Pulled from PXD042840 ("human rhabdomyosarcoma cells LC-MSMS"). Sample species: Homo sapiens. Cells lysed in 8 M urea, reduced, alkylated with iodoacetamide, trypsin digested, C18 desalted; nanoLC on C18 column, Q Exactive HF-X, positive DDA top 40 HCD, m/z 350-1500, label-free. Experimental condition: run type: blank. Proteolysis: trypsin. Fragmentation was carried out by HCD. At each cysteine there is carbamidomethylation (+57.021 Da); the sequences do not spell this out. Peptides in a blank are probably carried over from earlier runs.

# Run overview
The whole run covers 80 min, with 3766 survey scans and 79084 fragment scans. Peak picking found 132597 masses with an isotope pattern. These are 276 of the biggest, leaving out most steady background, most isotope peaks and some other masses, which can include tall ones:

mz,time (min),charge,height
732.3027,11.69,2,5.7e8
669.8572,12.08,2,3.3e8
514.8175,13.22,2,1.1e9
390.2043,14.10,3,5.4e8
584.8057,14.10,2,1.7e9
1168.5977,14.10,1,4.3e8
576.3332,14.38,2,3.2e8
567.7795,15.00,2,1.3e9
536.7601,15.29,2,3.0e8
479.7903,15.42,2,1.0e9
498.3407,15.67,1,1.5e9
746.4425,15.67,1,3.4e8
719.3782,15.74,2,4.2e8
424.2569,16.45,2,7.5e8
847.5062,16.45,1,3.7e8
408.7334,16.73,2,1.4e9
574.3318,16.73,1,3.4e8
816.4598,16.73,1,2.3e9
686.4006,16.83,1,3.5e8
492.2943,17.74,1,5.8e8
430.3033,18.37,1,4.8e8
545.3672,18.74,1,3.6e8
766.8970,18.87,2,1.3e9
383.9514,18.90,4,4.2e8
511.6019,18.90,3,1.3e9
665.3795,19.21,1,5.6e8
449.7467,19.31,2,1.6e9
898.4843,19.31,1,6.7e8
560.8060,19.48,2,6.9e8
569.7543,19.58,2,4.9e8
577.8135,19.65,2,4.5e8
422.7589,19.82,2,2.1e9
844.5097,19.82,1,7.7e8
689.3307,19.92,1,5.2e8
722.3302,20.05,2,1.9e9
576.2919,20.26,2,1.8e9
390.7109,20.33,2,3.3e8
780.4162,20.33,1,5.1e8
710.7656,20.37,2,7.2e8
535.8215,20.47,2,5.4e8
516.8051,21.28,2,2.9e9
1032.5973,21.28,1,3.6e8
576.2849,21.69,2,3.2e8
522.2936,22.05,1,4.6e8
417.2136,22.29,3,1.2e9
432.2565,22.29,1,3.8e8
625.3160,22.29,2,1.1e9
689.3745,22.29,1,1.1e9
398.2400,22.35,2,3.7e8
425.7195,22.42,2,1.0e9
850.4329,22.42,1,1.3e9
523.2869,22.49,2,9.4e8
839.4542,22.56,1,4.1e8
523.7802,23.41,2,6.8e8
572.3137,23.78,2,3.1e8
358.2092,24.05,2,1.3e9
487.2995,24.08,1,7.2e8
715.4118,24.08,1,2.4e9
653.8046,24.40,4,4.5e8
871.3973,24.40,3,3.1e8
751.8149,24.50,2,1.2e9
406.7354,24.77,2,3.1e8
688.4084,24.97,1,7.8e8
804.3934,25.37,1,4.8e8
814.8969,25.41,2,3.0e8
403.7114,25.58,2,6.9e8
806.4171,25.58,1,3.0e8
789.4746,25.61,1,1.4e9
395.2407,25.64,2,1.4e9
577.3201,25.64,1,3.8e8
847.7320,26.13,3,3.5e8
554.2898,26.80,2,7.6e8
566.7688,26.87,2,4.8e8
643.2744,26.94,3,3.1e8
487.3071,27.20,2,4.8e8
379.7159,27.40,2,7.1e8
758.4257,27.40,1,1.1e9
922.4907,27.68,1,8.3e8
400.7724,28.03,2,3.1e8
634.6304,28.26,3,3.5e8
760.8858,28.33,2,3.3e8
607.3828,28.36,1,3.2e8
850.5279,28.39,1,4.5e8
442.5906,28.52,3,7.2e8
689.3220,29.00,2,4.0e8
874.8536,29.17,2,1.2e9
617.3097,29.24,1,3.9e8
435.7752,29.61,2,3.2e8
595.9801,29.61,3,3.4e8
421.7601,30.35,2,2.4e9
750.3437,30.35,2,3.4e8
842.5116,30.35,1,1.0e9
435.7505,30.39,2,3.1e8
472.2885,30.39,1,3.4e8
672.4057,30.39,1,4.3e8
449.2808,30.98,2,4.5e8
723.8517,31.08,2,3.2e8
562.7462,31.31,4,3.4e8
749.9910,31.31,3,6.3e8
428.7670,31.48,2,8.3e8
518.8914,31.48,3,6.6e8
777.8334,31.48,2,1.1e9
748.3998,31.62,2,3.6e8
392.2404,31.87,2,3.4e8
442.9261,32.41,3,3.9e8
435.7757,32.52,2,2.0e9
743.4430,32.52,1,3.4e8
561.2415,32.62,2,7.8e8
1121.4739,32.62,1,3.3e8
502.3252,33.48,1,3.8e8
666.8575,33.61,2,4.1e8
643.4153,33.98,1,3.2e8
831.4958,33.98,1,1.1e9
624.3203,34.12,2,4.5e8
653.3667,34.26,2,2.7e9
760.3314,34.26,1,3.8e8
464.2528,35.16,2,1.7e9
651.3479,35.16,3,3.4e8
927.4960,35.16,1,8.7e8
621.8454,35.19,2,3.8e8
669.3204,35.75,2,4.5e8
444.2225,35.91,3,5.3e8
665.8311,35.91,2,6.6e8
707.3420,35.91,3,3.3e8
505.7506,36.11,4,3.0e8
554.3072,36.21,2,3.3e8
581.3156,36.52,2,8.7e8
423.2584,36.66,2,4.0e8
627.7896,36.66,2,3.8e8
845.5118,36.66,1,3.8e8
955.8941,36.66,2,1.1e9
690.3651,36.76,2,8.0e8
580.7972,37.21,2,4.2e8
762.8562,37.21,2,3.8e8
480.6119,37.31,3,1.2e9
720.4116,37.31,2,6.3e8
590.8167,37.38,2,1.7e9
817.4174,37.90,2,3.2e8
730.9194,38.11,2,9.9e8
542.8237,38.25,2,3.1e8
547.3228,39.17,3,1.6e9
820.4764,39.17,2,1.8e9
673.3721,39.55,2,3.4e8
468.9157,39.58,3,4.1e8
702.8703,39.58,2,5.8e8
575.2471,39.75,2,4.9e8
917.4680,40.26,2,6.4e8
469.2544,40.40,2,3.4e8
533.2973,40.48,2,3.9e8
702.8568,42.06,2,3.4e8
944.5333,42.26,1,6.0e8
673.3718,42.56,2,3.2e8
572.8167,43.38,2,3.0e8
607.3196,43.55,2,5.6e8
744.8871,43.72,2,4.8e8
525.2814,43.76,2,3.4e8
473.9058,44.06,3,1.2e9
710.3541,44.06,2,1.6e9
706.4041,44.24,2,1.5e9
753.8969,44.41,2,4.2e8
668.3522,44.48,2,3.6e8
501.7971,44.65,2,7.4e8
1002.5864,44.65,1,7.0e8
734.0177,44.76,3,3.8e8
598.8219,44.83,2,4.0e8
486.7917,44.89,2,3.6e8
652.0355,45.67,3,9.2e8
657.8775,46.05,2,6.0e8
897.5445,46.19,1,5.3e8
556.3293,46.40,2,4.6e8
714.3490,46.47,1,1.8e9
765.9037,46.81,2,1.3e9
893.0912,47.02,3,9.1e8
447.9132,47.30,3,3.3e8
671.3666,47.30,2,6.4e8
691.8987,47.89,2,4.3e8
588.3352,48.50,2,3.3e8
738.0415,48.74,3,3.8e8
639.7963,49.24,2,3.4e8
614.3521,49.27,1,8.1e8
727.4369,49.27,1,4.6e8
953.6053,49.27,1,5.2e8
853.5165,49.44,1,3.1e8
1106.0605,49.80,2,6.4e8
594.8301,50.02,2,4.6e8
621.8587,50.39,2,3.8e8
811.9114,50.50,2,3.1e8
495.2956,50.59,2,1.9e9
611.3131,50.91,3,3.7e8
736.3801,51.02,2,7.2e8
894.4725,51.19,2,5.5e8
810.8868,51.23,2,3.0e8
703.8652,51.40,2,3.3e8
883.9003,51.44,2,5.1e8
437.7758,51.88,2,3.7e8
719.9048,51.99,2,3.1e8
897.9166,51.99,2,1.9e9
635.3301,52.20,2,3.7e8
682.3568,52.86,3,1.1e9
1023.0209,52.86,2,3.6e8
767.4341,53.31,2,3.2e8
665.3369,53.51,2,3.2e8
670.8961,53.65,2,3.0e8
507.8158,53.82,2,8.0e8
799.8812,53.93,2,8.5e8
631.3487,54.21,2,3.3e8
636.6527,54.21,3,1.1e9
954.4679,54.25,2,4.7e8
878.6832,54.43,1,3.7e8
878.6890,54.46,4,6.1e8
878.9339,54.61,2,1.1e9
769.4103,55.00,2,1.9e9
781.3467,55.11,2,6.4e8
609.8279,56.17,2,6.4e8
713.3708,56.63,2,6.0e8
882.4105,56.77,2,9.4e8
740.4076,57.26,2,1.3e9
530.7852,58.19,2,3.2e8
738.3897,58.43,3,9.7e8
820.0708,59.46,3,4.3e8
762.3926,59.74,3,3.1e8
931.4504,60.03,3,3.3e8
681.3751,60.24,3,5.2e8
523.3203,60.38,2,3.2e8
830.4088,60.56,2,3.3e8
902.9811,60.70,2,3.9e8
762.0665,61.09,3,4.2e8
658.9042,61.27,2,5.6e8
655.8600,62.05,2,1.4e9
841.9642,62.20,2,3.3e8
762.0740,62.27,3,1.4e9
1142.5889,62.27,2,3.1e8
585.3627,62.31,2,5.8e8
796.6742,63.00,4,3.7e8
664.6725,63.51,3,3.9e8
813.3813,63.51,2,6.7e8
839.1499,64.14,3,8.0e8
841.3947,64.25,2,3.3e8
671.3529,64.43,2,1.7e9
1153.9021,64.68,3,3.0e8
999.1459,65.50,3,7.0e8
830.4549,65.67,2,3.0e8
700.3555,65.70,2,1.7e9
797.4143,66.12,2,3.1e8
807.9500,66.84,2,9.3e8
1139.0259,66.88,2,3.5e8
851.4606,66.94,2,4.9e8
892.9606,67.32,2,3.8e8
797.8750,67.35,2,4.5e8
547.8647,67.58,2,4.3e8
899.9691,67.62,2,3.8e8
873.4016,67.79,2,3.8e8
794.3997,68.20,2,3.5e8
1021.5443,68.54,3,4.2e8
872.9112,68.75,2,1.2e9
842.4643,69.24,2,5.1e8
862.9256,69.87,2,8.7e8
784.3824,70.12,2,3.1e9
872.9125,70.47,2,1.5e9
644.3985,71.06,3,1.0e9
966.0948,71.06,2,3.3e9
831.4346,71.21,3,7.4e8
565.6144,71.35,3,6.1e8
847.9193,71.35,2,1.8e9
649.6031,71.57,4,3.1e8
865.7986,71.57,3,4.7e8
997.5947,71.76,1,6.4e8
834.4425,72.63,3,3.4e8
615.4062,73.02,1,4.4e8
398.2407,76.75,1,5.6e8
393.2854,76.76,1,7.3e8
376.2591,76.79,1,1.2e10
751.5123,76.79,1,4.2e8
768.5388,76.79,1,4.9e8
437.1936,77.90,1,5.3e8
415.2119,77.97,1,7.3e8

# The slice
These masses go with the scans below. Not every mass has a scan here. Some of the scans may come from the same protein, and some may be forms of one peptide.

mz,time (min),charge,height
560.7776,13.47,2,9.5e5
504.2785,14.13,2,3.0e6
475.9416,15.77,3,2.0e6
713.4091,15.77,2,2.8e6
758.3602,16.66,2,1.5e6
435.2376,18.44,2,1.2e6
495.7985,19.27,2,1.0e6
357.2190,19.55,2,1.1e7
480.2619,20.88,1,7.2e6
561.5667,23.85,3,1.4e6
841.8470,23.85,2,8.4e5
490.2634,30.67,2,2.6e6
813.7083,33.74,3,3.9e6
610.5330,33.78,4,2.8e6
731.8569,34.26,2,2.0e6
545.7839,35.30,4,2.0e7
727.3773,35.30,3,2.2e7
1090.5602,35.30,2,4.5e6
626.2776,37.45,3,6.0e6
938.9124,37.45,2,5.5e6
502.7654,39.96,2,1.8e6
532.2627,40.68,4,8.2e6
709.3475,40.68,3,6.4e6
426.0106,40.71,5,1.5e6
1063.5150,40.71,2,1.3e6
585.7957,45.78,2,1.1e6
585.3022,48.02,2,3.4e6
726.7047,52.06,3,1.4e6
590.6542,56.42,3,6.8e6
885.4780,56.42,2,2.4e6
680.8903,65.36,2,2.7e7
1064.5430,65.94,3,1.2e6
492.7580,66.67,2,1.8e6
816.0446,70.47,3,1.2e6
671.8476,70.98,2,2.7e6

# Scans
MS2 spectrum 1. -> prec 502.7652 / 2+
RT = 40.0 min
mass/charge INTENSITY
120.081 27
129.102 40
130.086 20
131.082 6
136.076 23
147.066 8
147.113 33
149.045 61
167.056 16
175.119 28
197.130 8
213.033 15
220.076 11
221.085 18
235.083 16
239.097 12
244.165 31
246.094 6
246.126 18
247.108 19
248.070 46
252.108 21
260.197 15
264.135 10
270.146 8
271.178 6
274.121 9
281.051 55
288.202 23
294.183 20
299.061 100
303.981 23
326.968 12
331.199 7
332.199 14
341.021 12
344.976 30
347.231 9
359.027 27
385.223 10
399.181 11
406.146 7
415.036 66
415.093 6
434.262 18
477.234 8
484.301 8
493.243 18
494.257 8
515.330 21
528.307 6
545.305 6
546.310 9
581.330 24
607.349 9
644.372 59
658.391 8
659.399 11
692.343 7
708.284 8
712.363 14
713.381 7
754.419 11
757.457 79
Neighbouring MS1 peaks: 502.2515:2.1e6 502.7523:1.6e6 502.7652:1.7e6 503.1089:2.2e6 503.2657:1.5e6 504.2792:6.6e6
What each peak is: y1+ (175.119) | a2+ (220.076) | b2+ (248.070) | y2-NH3+ (271.178) | y2+ (288.202) | y4+ (515.330) | y5+ (644.372) | y6+ (757.457)
Leading candidate: SCIENILR (99%)
From: Inositol-3-phosphate synthase 1 (ISYNA1, Q9NPH2)

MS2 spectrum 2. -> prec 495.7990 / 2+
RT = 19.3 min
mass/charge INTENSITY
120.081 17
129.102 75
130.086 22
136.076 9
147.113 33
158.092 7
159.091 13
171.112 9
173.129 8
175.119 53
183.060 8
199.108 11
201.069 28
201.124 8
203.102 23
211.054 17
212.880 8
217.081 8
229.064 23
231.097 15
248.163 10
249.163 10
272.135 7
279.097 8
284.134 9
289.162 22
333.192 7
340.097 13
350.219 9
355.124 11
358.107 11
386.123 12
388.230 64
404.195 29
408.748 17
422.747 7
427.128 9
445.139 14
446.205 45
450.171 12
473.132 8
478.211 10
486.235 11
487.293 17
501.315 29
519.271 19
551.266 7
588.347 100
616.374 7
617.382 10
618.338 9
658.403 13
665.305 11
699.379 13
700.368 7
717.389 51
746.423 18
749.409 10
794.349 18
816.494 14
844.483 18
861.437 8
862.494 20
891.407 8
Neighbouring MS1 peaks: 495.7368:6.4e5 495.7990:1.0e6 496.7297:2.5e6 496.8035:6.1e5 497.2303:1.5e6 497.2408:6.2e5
What each peak is: y1-H2O+ (129.102) | y1-NH3+ (130.086) | imm Y (136.076) | y1+ (147.113) | imm W (159.091) | y2+ (333.192) | b6++ (422.747) | b5+ (658.403) | y5+ (749.409) | b6+ (844.483) | y6+ (862.494)
Leading candidate: KIRPYWK (90%)
From: ADP-ribosylation factor-like protein 3 (ARL3, P36405)
Apparently also in the isolation window: TPENFPCK, charge 2, m/z 496.73; its peaks: b2+ (199.108) | y3+ (404.195) | y4+ (551.266) | y5+ (665.305) | y6+ (794.349) | y7+ (891.407)

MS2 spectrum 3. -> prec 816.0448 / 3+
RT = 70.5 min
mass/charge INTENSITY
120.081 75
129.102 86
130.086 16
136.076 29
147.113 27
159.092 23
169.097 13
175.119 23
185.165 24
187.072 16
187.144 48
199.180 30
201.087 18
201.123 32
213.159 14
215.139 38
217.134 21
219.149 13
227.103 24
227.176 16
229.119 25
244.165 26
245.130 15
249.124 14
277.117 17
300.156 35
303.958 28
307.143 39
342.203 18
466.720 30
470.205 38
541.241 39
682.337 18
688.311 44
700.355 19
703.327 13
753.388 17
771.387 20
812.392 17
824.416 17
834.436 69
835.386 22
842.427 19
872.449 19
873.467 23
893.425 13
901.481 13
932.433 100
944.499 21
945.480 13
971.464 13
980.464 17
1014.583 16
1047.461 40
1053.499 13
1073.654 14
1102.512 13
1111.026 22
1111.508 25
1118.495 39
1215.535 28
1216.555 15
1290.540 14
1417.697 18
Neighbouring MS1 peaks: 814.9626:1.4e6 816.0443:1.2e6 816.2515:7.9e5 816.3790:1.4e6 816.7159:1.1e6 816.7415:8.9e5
What each peak is: imm F (120.081) | y1-H2O+ (129.102) | y1-NH3+ (130.086) | imm Y (136.076) | y1+ (147.113) | b2+ (187.072) | int. LL-CO (199.180) | int. EA (201.087) | int. LS (201.123) | int. PF-CO (217.134) | int. LL (227.176) | int. DI (229.119) | int. PF (245.130) | b3+ (300.156) | y2+ (307.143) | y7++ (466.720) | y3+ (470.205) | y4+ (541.241) | b7-H2O+ (682.337) | y5+ (688.311) | b7+ (700.355) | b8+ (771.387) | b9-H2O+ (824.416) | y6+ (835.386) | b9+ (842.427) | y7+ (932.433) | b10+ (971.464) | y8+ (1047.461) | y9+ (1118.495) | b12+ (1215.535)
Leading candidate: EGLLSEAAAEEDIADPFFAYCK (99%)
From: PHD finger protein 14 (PHF14, O94880)

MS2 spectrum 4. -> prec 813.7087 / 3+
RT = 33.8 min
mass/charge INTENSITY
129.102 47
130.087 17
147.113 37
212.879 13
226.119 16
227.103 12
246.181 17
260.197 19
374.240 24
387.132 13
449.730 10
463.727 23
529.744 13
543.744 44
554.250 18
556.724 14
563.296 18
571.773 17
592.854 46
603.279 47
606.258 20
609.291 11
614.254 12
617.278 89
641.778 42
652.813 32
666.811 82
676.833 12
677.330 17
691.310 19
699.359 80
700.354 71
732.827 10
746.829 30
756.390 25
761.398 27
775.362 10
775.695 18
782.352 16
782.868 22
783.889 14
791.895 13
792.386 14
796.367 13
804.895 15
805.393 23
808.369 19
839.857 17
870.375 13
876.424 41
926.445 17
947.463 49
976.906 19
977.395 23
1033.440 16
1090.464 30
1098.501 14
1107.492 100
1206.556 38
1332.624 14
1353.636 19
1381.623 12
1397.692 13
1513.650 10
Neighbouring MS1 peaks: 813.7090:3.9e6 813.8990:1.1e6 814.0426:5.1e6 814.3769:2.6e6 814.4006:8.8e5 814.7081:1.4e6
What each peak is: y1-H2O+ (129.102) | y1-NH3+ (130.087) | y1+ (147.113) | b2-H2O+ (226.119) | b2-NH3+ (227.103) | y2+ (260.197) | y3+ (374.240) | int. PEC (387.132) | b7++ (463.727) | b8++ (543.744) | y9++ (554.250) | b4+ (563.296) | b9++ (617.278) | b10++ (666.811) | b5+ (700.354) | b11++ (746.829) | y6+ (761.398) | y18+++ (775.362) | y18+++ iso1 (775.695) | b12++ (782.352) | b13++ (839.857) | y14++ (870.375) | y7+ (876.424) | b7+ (926.445) | y8+ (947.463) | b15++ (976.906) | b16++ (1033.440) | b17++ (1090.464) | y17++ (1098.501) | y9+ (1107.492) | y10+ (1206.556) | b10+ (1332.624) | y11+ (1353.636) | y12+ (1513.650)
Leading candidate: DKYRHPECFVCADCNLNLK (99%)
From: Isoform 2 of PDZ and LIM domain protein 3 (PDLIM3, Q53GG5-2) (or a close relative)

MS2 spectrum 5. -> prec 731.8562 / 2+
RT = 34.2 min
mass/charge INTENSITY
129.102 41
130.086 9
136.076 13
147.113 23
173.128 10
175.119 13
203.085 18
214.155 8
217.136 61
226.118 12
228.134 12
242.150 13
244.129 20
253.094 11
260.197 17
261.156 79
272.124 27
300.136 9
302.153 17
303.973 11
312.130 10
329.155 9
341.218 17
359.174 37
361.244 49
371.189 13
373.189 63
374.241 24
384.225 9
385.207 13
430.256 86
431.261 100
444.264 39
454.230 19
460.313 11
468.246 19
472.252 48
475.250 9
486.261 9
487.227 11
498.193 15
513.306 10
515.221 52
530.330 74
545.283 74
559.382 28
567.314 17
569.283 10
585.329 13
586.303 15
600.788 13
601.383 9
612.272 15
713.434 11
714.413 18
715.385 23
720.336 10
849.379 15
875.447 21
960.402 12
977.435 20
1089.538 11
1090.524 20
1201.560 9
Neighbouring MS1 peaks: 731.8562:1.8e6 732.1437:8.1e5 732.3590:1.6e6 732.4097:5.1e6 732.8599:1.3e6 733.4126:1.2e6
What each peak is: y1-H2O+ (129.102) | y1-NH3+ (130.086) | y1+ (147.113) | a2+ (217.136) | b3+ (373.189) | y4+ (475.250) | y10-H2O++ (600.788) | y6+ (720.336) | y7+ (849.379) | y8-NH3+ (960.402) | y8+ (977.435) | y9+ (1090.524) | y10-NH3+ (1201.560)
Leading candidate: MIQIQENMAEQK (99%)
From: PHD finger protein 14 (PHF14, O94880)

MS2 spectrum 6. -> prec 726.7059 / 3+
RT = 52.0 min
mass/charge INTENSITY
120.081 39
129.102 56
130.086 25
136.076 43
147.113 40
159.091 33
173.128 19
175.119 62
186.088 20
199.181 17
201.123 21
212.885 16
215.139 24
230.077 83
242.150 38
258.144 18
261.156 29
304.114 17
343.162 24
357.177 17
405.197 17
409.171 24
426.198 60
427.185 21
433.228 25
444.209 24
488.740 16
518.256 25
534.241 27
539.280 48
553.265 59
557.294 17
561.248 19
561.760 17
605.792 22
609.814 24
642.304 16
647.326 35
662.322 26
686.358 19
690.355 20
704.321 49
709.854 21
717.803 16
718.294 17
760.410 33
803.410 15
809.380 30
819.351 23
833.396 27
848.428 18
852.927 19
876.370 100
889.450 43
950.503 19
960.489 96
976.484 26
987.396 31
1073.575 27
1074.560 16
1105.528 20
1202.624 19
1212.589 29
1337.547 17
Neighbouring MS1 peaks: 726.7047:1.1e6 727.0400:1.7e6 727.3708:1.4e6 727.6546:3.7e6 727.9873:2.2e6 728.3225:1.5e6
What each peak is: imm F (120.081) | y1-H2O+ (129.102) | y1-NH3+ (130.086) | y1+ (147.113) | y2-H2O+ (258.144) | y3+ (405.197) | b8++ (488.740) | y4+ (534.241) | b9++ (553.265) | b10++ (609.814) | y5+ (647.326) | b5+ (690.355) | b12++ (709.854) | y6+ (760.410) | b7+ (848.428) | y7+ (889.450) | y8+ (960.489) | b8+ (976.484) | y9+ (1073.575) | b9+ (1105.528) | y10+ (1202.624)
Leading candidate: KRFEETGQELAELLEEEK (99%)
From: ADP-ribosylation factor-like protein 3 (ARL3, P36405)

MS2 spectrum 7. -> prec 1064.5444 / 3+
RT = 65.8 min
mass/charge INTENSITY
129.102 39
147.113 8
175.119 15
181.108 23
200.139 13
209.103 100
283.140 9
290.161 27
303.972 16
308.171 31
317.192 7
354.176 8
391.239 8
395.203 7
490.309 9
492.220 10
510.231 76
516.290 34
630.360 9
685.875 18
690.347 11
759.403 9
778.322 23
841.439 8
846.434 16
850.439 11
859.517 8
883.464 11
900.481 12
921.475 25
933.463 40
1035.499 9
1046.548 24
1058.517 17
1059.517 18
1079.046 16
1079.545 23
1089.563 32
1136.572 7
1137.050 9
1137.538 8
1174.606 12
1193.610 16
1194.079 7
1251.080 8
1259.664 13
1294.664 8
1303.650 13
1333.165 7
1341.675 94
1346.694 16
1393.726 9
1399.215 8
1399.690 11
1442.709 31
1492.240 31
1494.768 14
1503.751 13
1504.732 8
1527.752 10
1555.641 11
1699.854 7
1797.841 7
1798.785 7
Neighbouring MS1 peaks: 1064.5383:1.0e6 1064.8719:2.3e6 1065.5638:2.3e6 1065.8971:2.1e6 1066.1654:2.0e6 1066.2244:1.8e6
What each peak is: y1+ (175.119) | a2+ (181.108) | b2+ (209.103) | b3-H2O+ (290.161) | b3+ (308.171) | b4+ (395.203) | b5-H2O+ (492.220) | b5+ (510.231) | y4+ (516.290) | y11++ (685.875) | y15++ (921.475) | b10+ (1035.499) | prec-H2O+++ (1058.517) | y18++ (1079.046) | y18++ iso1 (1079.545) | y19++ (1136.572) | y23-NH3++ (1333.165) | y23++ (1341.675) | y24++ (1399.215) | y25++ (1442.709) | y26++ (1492.240) | y27++ (1527.752)
Leading candidate: HAVSDPSILDSLDLNEDEREVLIN[Deamidated]NINR (80%)
From: Eukaryotic translation initiation factor 2 subunit 1 (EIF2S1, P05198), if the peptide is right

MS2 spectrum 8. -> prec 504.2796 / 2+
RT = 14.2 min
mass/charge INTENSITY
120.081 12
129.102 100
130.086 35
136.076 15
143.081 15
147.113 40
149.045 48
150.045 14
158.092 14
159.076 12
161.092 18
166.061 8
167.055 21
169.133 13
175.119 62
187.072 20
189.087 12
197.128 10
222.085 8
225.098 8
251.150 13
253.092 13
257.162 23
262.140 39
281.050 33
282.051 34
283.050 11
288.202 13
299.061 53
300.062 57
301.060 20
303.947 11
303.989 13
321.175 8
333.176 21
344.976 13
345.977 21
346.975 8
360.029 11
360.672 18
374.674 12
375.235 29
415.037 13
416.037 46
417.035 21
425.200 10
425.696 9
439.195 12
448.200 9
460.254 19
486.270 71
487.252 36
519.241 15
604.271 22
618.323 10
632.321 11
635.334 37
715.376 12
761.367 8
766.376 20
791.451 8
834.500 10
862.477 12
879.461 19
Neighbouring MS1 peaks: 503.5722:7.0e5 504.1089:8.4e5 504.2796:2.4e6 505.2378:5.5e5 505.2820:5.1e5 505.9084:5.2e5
What each peak is: imm F (120.081) | y1-H2O+ (129.102) | y1-NH3+ (130.086) | y1+ (147.113) | y2+ (262.140) | b4-NH3+ (486.270) | y4-H2O+ (487.252) | y6+ (766.376) | y7+ (879.461)
Leading candidate: KLNFKDDK (98%)
From: Protein LSM14 homolog B (LSM14B, Q9BX40)

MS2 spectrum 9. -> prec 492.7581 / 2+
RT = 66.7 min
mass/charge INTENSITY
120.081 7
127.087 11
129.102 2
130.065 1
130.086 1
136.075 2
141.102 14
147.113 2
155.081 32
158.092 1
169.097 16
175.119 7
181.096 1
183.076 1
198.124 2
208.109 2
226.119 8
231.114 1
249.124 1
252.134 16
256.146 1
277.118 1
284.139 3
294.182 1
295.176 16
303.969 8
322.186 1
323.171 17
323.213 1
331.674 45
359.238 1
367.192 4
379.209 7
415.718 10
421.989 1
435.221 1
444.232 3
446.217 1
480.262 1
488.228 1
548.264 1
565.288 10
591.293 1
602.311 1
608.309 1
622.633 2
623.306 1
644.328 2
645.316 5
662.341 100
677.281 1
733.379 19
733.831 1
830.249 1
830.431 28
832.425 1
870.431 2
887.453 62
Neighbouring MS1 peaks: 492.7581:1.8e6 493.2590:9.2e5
What each peak is: imm F (120.081) | a2+ (127.087) | int. PA-CO (141.102) | b2+ (155.081) | y1-NH3+ (158.092) | int. PA (169.097) | y1+ (175.119) | int. GPA (226.119) | b3+ (252.134) | int. PW-CO (256.146) | int. PW (284.139) | a4+ (295.176) | y2+ (322.186) | b4+ (323.171) | y5++ (331.674) | y6++ (367.192) | y3+ (379.209) | y7++ (415.718) | y8++ (444.232) | int. PWGF (488.228) | y4-NH3+ (548.264) | y4+ (565.288) | b7-H2O+ (645.316) | y5+ (662.341) | y6+ (733.379) | y7+ (830.431) | y8-NH3+ (870.431) | y8+ (887.453)
Leading candidate: PGPAPWGFR (99%)
From: Isoform 2 of PDZ and LIM domain protein 3 (PDLIM3, Q53GG5-2) (or a close relative)

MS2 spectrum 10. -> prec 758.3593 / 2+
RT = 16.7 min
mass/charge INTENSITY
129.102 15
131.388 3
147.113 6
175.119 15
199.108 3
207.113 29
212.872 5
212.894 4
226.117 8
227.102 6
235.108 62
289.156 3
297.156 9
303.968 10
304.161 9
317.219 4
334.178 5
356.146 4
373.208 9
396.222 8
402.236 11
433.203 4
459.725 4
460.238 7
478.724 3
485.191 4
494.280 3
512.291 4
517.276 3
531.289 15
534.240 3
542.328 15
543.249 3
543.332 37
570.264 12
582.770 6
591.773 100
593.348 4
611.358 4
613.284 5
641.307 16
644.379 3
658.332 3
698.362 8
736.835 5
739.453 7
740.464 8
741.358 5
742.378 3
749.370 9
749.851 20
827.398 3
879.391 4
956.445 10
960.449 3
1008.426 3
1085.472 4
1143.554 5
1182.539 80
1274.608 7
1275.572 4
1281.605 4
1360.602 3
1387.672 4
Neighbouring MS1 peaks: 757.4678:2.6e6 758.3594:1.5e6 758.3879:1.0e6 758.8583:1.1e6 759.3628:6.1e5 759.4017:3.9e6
What each peak is: y1+ (175.119) | int. PE-CO (199.108) | a2+ (207.113) | int. PE (227.102) | b2+ (235.108) | y2+ (304.161) | b3+ (334.178) | int. PEE (356.146) | y3+ (433.203) | y7++ (478.724) | int. PEEE (485.191) | y8-H2O++ (534.240) | y8++ (543.249) | y4+ (570.264) | y9-H2O++ (582.770) | y9++ (591.773) | int. PEEEK (613.284) | y10++ (641.307) | y5+ (698.362) | y6+ (827.398) | y7+ (956.445) | y9+ (1182.539) | y10+ (1281.605)
Leading candidate: SFVPEEEKHEER (99%)
From: PHD finger protein 14 (PHF14, O94880)

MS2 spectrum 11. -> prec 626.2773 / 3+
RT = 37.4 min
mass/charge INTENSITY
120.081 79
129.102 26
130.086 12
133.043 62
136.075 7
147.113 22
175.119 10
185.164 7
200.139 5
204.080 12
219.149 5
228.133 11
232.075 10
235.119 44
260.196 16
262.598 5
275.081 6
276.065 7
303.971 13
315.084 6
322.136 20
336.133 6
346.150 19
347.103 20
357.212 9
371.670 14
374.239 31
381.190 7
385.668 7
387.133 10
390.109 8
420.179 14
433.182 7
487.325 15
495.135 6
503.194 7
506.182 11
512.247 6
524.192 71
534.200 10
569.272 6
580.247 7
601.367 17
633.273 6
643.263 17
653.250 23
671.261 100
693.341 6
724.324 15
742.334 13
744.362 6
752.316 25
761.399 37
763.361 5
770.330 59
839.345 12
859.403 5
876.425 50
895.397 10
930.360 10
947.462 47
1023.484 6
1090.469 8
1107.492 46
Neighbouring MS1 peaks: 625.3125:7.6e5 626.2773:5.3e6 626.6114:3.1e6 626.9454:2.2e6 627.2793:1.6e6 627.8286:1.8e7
Against scan 4, this peptide measures about 562.29 Da lighter. The peaks in common include scan 4's y1+, y2+, y3+, y6+, y7+, y8+ and y9+. Moved by the same mass, divided by the ion's charge: that scan's b8++ to 262.598 (b4++ here), b9++ to 336.133 (b5++ here), b10+ to 770.330 (b6+ here), b10++ to 385.668 (b6++ here).
What each peak is: imm F (120.081) | y1-H2O+ (129.102) | y1-NH3+ (130.086) | imm C(cam) (133.043) | y1+ (147.113) | int. NL-CO (200.139) | int. CA-CO (204.080) | int. NL (228.133) | int. CA (232.075) | b2+ (235.119) | y2+ (260.196) | b4++ (262.598) | int. CN (275.081) | int. DC (276.065) | b5++ (336.133) | b3-H2O+ (346.150) | int. CAD (347.103) | y3-NH3+ (357.212) | y3+ (374.239) | b6++ (385.668) | int. PEC (387.133) | int. DCN (390.109) | y4+ (487.325) | int. DCNL (503.194) | b4-H2O+ (506.182) | b4+ (524.192) | int. PECF (534.200) | y5+ (601.367) | int. PECFV (633.273) | a5+ (643.263) | b5-H2O+ (653.250) | b5+ (671.261) | a6+ (742.334) | b6-H2O+ (752.316) | y6+ (761.399) | b6+ (770.330) | y7-NH3+ (859.403) | y7+ (876.425) | b7+ (930.360) | y8+ (947.462) | y9-NH3+ (1090.469) | y9+ (1107.492)
Leading candidate: HPECFVCADCNLNLK (99%)
From: Isoform 2 of PDZ and LIM domain protein 3 (PDLIM3, Q53GG5-2) (or a close relative)

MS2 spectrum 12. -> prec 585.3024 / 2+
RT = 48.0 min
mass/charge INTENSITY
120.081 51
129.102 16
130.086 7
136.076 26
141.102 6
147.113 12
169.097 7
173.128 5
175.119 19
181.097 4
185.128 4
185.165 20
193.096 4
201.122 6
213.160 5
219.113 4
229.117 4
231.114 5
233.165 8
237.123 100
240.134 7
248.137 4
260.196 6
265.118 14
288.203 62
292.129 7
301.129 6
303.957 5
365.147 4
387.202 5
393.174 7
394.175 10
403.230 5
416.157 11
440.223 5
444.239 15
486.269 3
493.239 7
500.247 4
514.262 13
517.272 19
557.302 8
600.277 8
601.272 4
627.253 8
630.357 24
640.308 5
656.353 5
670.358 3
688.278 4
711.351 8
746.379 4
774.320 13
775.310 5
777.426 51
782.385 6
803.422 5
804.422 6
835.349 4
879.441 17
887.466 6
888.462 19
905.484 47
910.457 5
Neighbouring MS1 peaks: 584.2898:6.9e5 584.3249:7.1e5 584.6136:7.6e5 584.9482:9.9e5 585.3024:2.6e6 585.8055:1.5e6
What each peak is: imm F (120.081) | imm Y (136.076) | y1+ (175.119) | int. DI-CO (201.122) | int. DI (229.117) | a2+ (237.123) | b2+ (265.118) | y2+ (288.203) | int. YQ (292.129) | b3+ (393.174) | y3+ (403.230) | y7-H2O++ (444.239) | y4-NH3+ (500.247) | y4+ (517.272) | y5+ (630.357) | y6+ (777.426) | y7-H2O+ (887.466) | y7-NH3+ (888.462) | y7+ (905.484)
Leading candidate: TYQFLNDIR (99%)
From: Ribosomal RNA processing protein 36 homolog (RRP36, Q96EU6)

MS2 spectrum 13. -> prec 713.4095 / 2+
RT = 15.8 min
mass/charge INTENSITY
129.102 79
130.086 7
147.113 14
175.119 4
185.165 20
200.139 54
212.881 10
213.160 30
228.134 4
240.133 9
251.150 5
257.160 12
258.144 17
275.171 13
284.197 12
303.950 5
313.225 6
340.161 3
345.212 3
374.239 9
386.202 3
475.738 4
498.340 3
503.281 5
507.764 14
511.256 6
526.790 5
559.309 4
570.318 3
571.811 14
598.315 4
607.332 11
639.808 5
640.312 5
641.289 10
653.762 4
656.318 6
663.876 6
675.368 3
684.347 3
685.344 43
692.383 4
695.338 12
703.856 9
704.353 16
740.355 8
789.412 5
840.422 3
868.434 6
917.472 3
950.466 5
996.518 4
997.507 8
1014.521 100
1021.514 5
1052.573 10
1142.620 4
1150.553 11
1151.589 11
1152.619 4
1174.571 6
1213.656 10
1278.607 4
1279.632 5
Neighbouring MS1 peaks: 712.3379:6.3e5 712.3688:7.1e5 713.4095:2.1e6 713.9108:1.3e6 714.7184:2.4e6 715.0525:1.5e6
What each peak is: y1-H2O+ (129.102) | y1-NH3+ (130.086) | y1+ (147.113) | a2+ (185.165) | int. AK (200.139) | b2+ (213.160) | int. VQ (228.134) | y2-H2O+ (257.160) | y2-NH3+ (258.144) | y2+ (275.171) | b3+ (284.197) | int. LAK (313.225) | int. PQN (340.161) | y3+ (374.239) | y7-H2O++ (386.202) | y4+ (503.281) | y9++ (507.764) | b10++ (526.790) | y10++ (571.811) | y11++ (607.332) | int. PQNTAE (641.289) | y12++ (663.876) | y6+ (675.368) | y7+ (789.412) | y8+ (917.472) | y9-H2O+ (996.518) | y9+ (1014.521) | b10+ (1052.573) | y10+ (1142.620) | y11+ (1213.656)
Leading candidate: VLAKPQNTAEVQK (99%)
From: Poliovirus receptor (PVR, P15151)
Apparently also in the isolation window: RLHGLDEEAEQK, charge 2, m/z 712.86; its peaks: b6+ (692.383) | b8+ (950.466) | b10+ (1150.553) | b11+ (1278.607)

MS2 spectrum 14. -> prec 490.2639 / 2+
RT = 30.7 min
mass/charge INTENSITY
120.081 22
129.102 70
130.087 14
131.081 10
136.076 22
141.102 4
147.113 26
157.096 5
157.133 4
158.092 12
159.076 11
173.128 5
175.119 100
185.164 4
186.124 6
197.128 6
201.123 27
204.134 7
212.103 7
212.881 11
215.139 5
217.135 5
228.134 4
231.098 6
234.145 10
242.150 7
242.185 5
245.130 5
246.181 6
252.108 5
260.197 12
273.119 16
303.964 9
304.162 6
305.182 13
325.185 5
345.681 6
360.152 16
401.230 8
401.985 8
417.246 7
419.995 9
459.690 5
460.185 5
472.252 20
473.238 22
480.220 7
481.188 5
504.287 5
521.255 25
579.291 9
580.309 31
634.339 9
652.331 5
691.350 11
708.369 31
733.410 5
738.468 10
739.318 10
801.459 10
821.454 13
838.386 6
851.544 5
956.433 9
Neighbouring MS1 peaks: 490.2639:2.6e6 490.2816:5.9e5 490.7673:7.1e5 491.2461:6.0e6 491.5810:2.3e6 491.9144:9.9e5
What each peak is: a2+ (131.081) | imm Y (136.076) | y1-NH3+ (158.092) | b2+ (159.076) | y1+ (175.119) | y2+ (304.162) | y5-H2O++ (345.681) | y3+ (417.246) | y4+ (580.309) | y5+ (708.369) | y6+ (821.454)
Leading candidate: SAIQYIER (99%)
From: Myogenin (MYOG, P15173)
Apparently also in the isolation window: DLNHVCVISETGK, charge 3, m/z 491.25; its peaks: y1+ (147.113) | y2+ (204.134) | y3+ (305.182) | b4+ (480.220) | y5+ (521.255) | b5+ (579.291) | y6+ (634.339) | y7+ (733.410) | b6+ (739.318) | b7+ (838.386)

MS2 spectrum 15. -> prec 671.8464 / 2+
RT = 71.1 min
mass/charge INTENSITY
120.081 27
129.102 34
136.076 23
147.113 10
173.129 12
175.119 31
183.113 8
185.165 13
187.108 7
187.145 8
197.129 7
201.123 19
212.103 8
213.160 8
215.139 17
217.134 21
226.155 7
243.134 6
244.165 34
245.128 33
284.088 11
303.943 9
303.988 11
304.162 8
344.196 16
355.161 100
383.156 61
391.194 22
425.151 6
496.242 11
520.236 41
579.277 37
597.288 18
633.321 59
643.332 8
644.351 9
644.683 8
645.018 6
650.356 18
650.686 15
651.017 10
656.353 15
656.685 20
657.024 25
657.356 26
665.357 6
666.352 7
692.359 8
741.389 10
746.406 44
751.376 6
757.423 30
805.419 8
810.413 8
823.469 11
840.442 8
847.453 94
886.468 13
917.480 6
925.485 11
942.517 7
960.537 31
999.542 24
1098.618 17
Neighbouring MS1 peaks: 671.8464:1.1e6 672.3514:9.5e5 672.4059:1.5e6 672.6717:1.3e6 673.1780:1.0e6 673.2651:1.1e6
What each peak is: y1+ (175.119) | b3+ (284.088) | y2+ (304.162) | a4+ (355.161) | b4+ (383.156) | y3+ (391.194) | b5+ (496.242) | y4+ (520.236) | b6-H2O+ (579.277) | b6+ (597.288) | y5+ (633.321) | b7-H2O+ (692.359) | y6+ (746.406) | y7+ (847.453) | y8+ (960.537)
Leading candidate: E[Dehydrated]GDVLTLLESER (50%); EGD[Dehydrated]VLTLLESER (40%)
The site of the modification is ambiguous.
From: Small ribosomal subunit protein eS28 (RPS28, P62857)

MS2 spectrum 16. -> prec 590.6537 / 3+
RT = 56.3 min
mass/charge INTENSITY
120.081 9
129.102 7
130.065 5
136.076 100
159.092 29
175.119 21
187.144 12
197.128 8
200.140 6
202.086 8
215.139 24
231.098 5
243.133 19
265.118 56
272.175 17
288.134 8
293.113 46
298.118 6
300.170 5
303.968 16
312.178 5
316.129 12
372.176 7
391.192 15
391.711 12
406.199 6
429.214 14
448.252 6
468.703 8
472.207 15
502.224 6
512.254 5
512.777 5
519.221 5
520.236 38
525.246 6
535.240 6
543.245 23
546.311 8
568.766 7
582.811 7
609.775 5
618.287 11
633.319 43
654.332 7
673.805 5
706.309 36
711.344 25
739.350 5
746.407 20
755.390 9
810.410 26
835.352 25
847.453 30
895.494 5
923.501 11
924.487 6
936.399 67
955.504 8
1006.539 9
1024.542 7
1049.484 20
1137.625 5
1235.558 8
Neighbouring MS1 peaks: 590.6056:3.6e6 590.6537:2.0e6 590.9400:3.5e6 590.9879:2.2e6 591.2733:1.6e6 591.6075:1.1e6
What each peak is: y1+ (175.119) | y3+ (391.192) | y4-H2O+ (502.224) | b10++ (512.777) | y4+ (520.236) | y5+ (633.319) | b7+ (711.344) | y6+ (746.407) | b8+ (810.410) | y7+ (847.453) | a9+ (895.494) | b9+ (923.501) | b10-H2O+ (1006.539) | b10+ (1024.542) | b11+ (1137.625)
Leading candidate: GPVREGDVLTLLESER (99%)
From: Small ribosomal subunit protein eS28 (RPS28, P62857)
Apparently also in the isolation window: YEIEWITEYACHR, charge 3, m/z 590.61; its peaks: b2+ (293.113) | y2+ (312.178) | b3+ (406.199) | y3+ (472.207) | b4+ (535.240) | y4+ (543.245) | y5+ (706.309) | y6+ (835.352) | y7+ (936.399) | y8+ (1049.484) | y9+ (1235.558)

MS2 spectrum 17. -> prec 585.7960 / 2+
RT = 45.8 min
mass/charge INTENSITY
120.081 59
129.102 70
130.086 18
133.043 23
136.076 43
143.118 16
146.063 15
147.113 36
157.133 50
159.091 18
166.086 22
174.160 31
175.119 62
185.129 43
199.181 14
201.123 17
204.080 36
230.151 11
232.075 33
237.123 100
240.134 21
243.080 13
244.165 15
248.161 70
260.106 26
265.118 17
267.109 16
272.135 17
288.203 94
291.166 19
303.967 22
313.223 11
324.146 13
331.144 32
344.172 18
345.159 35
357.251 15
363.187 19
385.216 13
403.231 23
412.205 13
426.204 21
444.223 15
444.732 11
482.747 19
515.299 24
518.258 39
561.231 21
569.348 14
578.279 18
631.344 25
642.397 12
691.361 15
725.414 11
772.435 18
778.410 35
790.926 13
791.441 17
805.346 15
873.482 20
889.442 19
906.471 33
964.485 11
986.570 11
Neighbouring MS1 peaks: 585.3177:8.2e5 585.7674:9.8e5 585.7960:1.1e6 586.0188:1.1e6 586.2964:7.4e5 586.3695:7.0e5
Against scan 12, the neutral mass is about 0.99 Da heavier. The peaks in common include that scan's b2+, y1+, y2+ and y3+. Moved by the same mass: scan 12's y4+ to 518.258, y5+ to 631.344, y6+ to 778.410, y7+ to 906.471.
What each peak is: imm F (120.081) | imm Y (136.076) | y1+ (175.119) | a2+ (237.123) | b2+ (265.118) | y2+ (288.203) | y3-H2O+ (385.216) | y3+ (403.231) | y7-H2O++ (444.732) | y4+ (518.258) | y5+ (631.344) | y6+ (778.410) | y7-NH3+ (889.442) | y7+ (906.471)
Leading candidate: TYQFLN[Deamidated]DIR (99%)
From: Ribosomal RNA processing protein 36 homolog (RRP36, Q96EU6)

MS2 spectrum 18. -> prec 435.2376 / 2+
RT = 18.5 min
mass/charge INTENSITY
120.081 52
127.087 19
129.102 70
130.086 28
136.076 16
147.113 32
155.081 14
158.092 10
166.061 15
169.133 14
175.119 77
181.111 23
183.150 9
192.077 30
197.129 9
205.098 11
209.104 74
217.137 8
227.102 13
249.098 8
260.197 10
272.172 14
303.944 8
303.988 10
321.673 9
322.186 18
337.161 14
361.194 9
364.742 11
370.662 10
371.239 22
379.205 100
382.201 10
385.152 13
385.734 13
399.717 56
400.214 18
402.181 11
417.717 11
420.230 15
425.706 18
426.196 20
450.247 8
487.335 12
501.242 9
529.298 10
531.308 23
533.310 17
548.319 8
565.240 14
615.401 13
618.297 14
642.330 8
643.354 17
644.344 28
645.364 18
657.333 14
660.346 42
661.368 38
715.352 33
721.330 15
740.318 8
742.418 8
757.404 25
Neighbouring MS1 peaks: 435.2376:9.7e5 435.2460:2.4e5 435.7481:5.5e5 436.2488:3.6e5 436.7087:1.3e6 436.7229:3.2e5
What each peak is: y1-H2O+ (129.102) | y1-NH3+ (130.086) | y1+ (147.113) | a2+ (181.111) | b2+ (209.104) | y2+ (260.197) | b3+ (337.161) | y6++ (399.717) | int. QLC (402.181) | y3+ (420.230) | b4+ (450.247) | y4+ (533.310) | y5-NH3+ (644.344) | y5+ (661.368)
Leading candidate: AHQLCLK (99%)
From: Isoform 2 of PDZ and LIM domain protein 3 (PDLIM3, Q53GG5-2) (or a close relative)

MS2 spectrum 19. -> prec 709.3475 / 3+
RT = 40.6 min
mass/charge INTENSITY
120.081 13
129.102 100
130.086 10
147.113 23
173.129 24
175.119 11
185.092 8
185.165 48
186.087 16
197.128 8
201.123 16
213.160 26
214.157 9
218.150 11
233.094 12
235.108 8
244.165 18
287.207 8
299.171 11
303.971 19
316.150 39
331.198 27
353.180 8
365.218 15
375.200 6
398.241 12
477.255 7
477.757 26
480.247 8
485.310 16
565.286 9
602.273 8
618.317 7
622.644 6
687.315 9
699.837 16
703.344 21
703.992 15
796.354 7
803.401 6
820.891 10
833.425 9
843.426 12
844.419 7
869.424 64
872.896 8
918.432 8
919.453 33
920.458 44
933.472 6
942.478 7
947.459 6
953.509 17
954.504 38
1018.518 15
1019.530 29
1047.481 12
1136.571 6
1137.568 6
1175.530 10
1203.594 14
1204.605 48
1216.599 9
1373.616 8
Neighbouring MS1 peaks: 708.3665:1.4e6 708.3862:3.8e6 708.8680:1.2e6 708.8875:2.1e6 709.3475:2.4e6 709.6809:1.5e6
What each peak is: imm F (120.081) | y1-H2O+ (129.102) | y1-NH3+ (130.086) | y1+ (147.113) | b3-H2O++ (186.087) | y2-NH3+ (201.123) | y2+ (218.150) | a2+ (233.094) | b4-NH3++ (235.108) | y3+ (365.218) | y4+ (480.247) | int. PGFYH (602.273) | y16+++ (622.644) | prec-H2O+++ (703.344) | y14++ (820.891) | y7+ (843.426) | y15++ (869.424) | b15-NH3++ (872.896) | y16++ (933.472) | y8+ (942.478) | b9+ (1047.481) | y10+ (1136.571) | y10+ iso1 (1137.568)
Leading candidate: EMKPGFYHGHVSYLDFAK (99%)
From: Heparan sulfate 2-O-sulfotransferase 1 (HS2ST1, Q7LGA3)
Apparently also in the isolation window: VLGQVSCELVSPK, charge 2, m/z 708.38; its peaks: b2+ (213.160) | y2+ (244.165) | y3+ (331.198) | b4+ (398.241) | y8+ (919.453) | y9+ (1018.518)

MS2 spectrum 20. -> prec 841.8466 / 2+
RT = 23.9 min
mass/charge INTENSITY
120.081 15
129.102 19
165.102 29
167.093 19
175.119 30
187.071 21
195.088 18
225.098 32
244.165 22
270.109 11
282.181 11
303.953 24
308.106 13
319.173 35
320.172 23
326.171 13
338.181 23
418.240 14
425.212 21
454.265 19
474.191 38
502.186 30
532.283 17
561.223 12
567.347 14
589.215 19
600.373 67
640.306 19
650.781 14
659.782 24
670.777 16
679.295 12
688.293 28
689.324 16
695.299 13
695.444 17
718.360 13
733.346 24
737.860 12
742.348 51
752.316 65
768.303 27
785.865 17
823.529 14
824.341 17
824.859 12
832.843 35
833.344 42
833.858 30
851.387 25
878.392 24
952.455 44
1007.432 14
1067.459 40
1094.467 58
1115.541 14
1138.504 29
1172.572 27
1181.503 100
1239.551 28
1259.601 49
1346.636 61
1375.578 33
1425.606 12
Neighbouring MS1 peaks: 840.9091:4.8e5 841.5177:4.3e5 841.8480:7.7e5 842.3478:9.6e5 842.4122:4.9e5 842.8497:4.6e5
What each peak is: imm F (120.081) | y1+ (175.119) | b2+ (308.106) | y3+ (319.173) | y4+ (418.240) | a4+ (474.191) | b4+ (502.186) | y5+ (532.283) | a5+ (561.223) | b5+ (589.215) | y11-H2O++ (650.781) | y11++ (659.782) | y12-H2O++ (679.295) | y12++ (688.293) | y6+ (718.360) | y13++ (768.303) | prec-H2O++ (832.843) | prec-H2O++ iso1 (833.344) | y7+ (878.392) | y8+ (1007.432) | y9+ (1094.467) | y10+ (1181.503) | y12+ (1375.578)
Leading candidate: FCGHSSECWNVGSR (99%)
From: Heparan sulfate 2-O-sulfotransferase 1 (HS2ST1, Q7LGA3)

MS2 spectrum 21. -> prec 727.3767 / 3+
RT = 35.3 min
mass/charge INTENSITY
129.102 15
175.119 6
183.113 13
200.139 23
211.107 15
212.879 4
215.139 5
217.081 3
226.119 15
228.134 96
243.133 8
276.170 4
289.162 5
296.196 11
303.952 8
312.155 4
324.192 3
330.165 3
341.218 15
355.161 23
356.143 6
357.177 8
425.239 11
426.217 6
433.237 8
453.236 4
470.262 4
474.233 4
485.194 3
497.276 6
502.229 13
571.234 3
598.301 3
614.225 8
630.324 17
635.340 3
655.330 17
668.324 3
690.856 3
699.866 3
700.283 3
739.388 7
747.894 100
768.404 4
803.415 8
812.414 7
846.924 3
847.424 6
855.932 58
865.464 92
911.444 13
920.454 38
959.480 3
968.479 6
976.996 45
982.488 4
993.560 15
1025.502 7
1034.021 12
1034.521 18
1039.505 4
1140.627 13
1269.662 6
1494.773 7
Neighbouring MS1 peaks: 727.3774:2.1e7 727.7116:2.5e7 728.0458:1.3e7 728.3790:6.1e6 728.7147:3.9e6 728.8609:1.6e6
What each peak is: y1+ (175.119) | a2+ (200.139) | b2-NH3+ (211.107) | int. LE-CO (215.139) | int. ES (217.081) | int. PQ (226.119) | b2+ (228.134) | int. LE (243.133) | int. FK (276.170) | y2+ (289.162) | int. LES-H2O (312.155) | b3-NH3+ (324.192) | int. LES (330.165) | b3+ (341.218) | int. EPQ (355.161) | int. NLE (357.177) | y3+ (426.217) | y8++ (433.237) | b4-NH3+ (453.236) | b4+ (470.262) | int. PQEF (502.229) | y5+ (598.301) | int. PQEFK (630.324) | y11++ (635.340) | y6+ (655.330) | b6-H2O+ (668.324) | y12-NH3++ (690.856) | y13-NH3++ (739.388) | y13++ (747.894) | y7+ (768.404) | y14-H2O++ (803.415) | y14++ (812.414) | y15-H2O++ (846.924) | y15-NH3++ (847.424) | y15++ (855.932) | y8+ (865.464) | b8+ (911.444) | y16++ (920.454) | y17-NH3++ (968.479) | y17++ (976.996) | y9+ (993.560) | y18-NH3++ (1025.502) | y18++ (1034.021) | y18++ iso1 (1034.521) | y10+ (1140.627) | y11+ (1269.662) | y13+ (1494.773)
Leading candidate: INLESEPQEFKPIGTAHNR (99%)
From: Isoform 2 of PDZ and LIM domain protein 3 (PDLIM3, Q53GG5-2) (or a close relative)

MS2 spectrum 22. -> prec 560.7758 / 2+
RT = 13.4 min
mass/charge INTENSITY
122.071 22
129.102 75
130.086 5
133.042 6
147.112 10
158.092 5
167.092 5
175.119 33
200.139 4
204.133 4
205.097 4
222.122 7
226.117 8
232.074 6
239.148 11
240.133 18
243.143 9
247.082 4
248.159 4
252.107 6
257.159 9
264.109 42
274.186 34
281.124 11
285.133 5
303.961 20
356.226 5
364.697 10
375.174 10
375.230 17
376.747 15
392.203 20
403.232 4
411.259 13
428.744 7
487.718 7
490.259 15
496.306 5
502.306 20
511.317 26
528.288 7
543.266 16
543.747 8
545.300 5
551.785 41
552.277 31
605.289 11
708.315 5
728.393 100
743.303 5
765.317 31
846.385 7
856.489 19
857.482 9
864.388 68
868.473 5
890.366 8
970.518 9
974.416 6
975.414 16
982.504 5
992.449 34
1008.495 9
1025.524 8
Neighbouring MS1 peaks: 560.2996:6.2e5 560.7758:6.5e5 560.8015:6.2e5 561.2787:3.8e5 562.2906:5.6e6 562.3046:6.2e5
What each peak is: imm C(cam) (133.042) | y1-NH3+ (158.092) | y1+ (175.119) | b2-H2O+ (239.148) | b2-NH3+ (240.133) | b2+ (257.159) | b3+ (356.226) | y3+ (375.230) | y8-H2O++ (487.718) | y4+ (490.259) | y5+ (605.289) | y6+ (765.317) | y7-H2O+ (846.385) | y7+ (864.388) | y8-NH3+ (975.414) | y8+ (992.449)
Leading candidate: KQVCDDISR (99%)
From: Steroid receptor RNA activator 1 (SRA1, Q9HD15)

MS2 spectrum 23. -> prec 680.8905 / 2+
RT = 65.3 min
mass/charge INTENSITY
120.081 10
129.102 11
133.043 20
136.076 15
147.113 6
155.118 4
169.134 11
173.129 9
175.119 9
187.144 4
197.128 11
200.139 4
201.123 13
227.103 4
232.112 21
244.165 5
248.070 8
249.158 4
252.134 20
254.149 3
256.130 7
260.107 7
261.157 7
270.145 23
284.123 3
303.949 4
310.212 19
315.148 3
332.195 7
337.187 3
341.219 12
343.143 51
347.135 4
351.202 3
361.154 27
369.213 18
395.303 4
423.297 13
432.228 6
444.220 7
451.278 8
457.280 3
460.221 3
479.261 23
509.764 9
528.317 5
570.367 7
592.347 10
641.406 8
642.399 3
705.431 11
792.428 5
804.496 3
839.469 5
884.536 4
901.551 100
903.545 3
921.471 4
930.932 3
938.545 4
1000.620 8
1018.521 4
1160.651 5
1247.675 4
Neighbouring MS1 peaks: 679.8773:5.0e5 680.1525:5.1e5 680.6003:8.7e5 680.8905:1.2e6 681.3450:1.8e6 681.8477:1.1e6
What each peak is: imm F (120.081) | y1-H2O+ (129.102) | imm C(cam) (133.043) | y1+ (147.113) | int. VP-CO (169.134) | a2+ (173.129) | int. VP (197.128) | b2+ (201.123) | int. CV-CO (232.112) | int. SC (248.070) | int. CV (260.107) | y2+ (261.157) | int. PVL (310.212) | y3+ (332.195) | b3-H2O+ (343.143) | b3+ (361.154) | int. PVLI (423.297) | a4+ (432.228) | y8++ (451.278) | b4+ (460.221) | y4+ (479.261) | int. PVLIF (570.367) | y5+ (592.347) | int. PVLIFA (641.406) | y6+ (705.431) | y7+ (804.496) | y8+ (901.551) | y9+ (1000.620) | y10+ (1160.651) | y11+ (1247.675)
Leading candidate: LSCVPVLIFANK (99%)
From: ADP-ribosylation factor-like protein 3 (ARL3, P36405)

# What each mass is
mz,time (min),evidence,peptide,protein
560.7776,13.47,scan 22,KQVCDDISR,SRA1
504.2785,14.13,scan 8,KLNFKDDK,LSM14B
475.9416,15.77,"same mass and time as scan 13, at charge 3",VLAKPQNTAEVQK,PVR
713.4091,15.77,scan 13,VLAKPQNTAEVQK,PVR
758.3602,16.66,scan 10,SFVPEEEKHEER,PHF14
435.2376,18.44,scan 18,AHQLCLK,PDLIM3 (or a close relative)
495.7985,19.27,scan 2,KIRPYWK,ARL3
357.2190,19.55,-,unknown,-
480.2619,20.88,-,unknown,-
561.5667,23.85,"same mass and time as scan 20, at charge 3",FCGHSSECWNVGSR,HS2ST1
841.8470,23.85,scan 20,FCGHSSECWNVGSR,HS2ST1
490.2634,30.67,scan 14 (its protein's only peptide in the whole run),SAIQYIER,MYOG (rests on one peptide)
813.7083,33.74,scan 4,DKYRHPECFVCADCNLNLK,PDLIM3 (or a close relative)
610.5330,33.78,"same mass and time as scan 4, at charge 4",DKYRHPECFVCADCNLNLK,PDLIM3 (or a close relative)
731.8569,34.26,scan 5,MIQIQENMAEQK,PHF14
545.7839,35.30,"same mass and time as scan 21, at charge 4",INLESEPQEFKPIGTAHNR,PDLIM3 (or a close relative)
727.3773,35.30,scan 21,INLESEPQEFKPIGTAHNR,PDLIM3 (or a close relative)
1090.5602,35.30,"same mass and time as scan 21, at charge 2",INLESEPQEFKPIGTAHNR,PDLIM3 (or a close relative)
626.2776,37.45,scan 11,HPECFVCADCNLNLK,PDLIM3 (or a close relative)
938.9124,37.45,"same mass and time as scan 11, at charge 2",HPECFVCADCNLNLK,PDLIM3 (or a close relative)
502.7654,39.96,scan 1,SCIENILR,ISYNA1
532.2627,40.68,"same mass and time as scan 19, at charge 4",EMKPGFYHGHVSYLDFAK,HS2ST1
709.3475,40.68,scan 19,EMKPGFYHGHVSYLDFAK,HS2ST1
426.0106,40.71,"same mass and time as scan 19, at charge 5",EMKPGFYHGHVSYLDFAK,HS2ST1
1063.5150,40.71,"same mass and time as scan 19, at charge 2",EMKPGFYHGHVSYLDFAK,HS2ST1
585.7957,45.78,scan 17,TYQFLN[Deamidated]DIR,RRP36
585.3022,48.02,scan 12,TYQFLNDIR,RRP36
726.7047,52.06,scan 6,KRFEETGQELAELLEEEK,ARL3
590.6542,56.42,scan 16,GPVREGDVLTLLESER,RPS28
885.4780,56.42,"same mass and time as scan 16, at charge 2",GPVREGDVLTLLESER,RPS28
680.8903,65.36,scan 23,LSCVPVLIFANK,ARL3
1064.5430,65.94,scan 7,HAVSDPSILDSLDLNEDEREVLIN[Deamidated]NINR (uncertain),"EIF2S1, if the peptide is right"
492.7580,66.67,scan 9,PGPAPWGFR,PDLIM3 (or a close relative)
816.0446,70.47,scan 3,EGLLSEAAAEEDIADPFFAYCK,PHF14
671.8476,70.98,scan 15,E[Dehydrated]GDVLTLLESER (site uncertain),RPS28

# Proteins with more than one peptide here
- Scans 2, 6 and 23: 3 peptides of ADP-ribosylation factor-like protein 3 (ARL3, P36405). These scans cover residues 73-79 and 98-127 of its 182 residues.
- Scans 3, 5 and 10: 3 peptides of PHD finger protein 14 (PHF14, O94880). These scans cover residues 475-496, 630-641 and 835-846 of its 948 residues.
- Scans 4, 9, 11, 18 and 21: 5 peptides of Isoform 2 of PDZ and LIM domain protein 3 (PDLIM3, Q53GG5-2). These scans cover residues 8-16, 73-79, 103-121 and 262-280 of its 316 residues. Each could also come from a close relative.
- Scans 15 and 16: 2 peptides of Small ribosomal subunit protein eS28 (RPS28, P62857). These scans cover residues 48-63 of its 69 residues.
- Scans 19 and 20: 2 peptides of Heparan sulfate 2-O-sulfotransferase 1 (HS2ST1, Q7LGA3). These scans cover residues 133-150 and 221-234 of its 356 residues.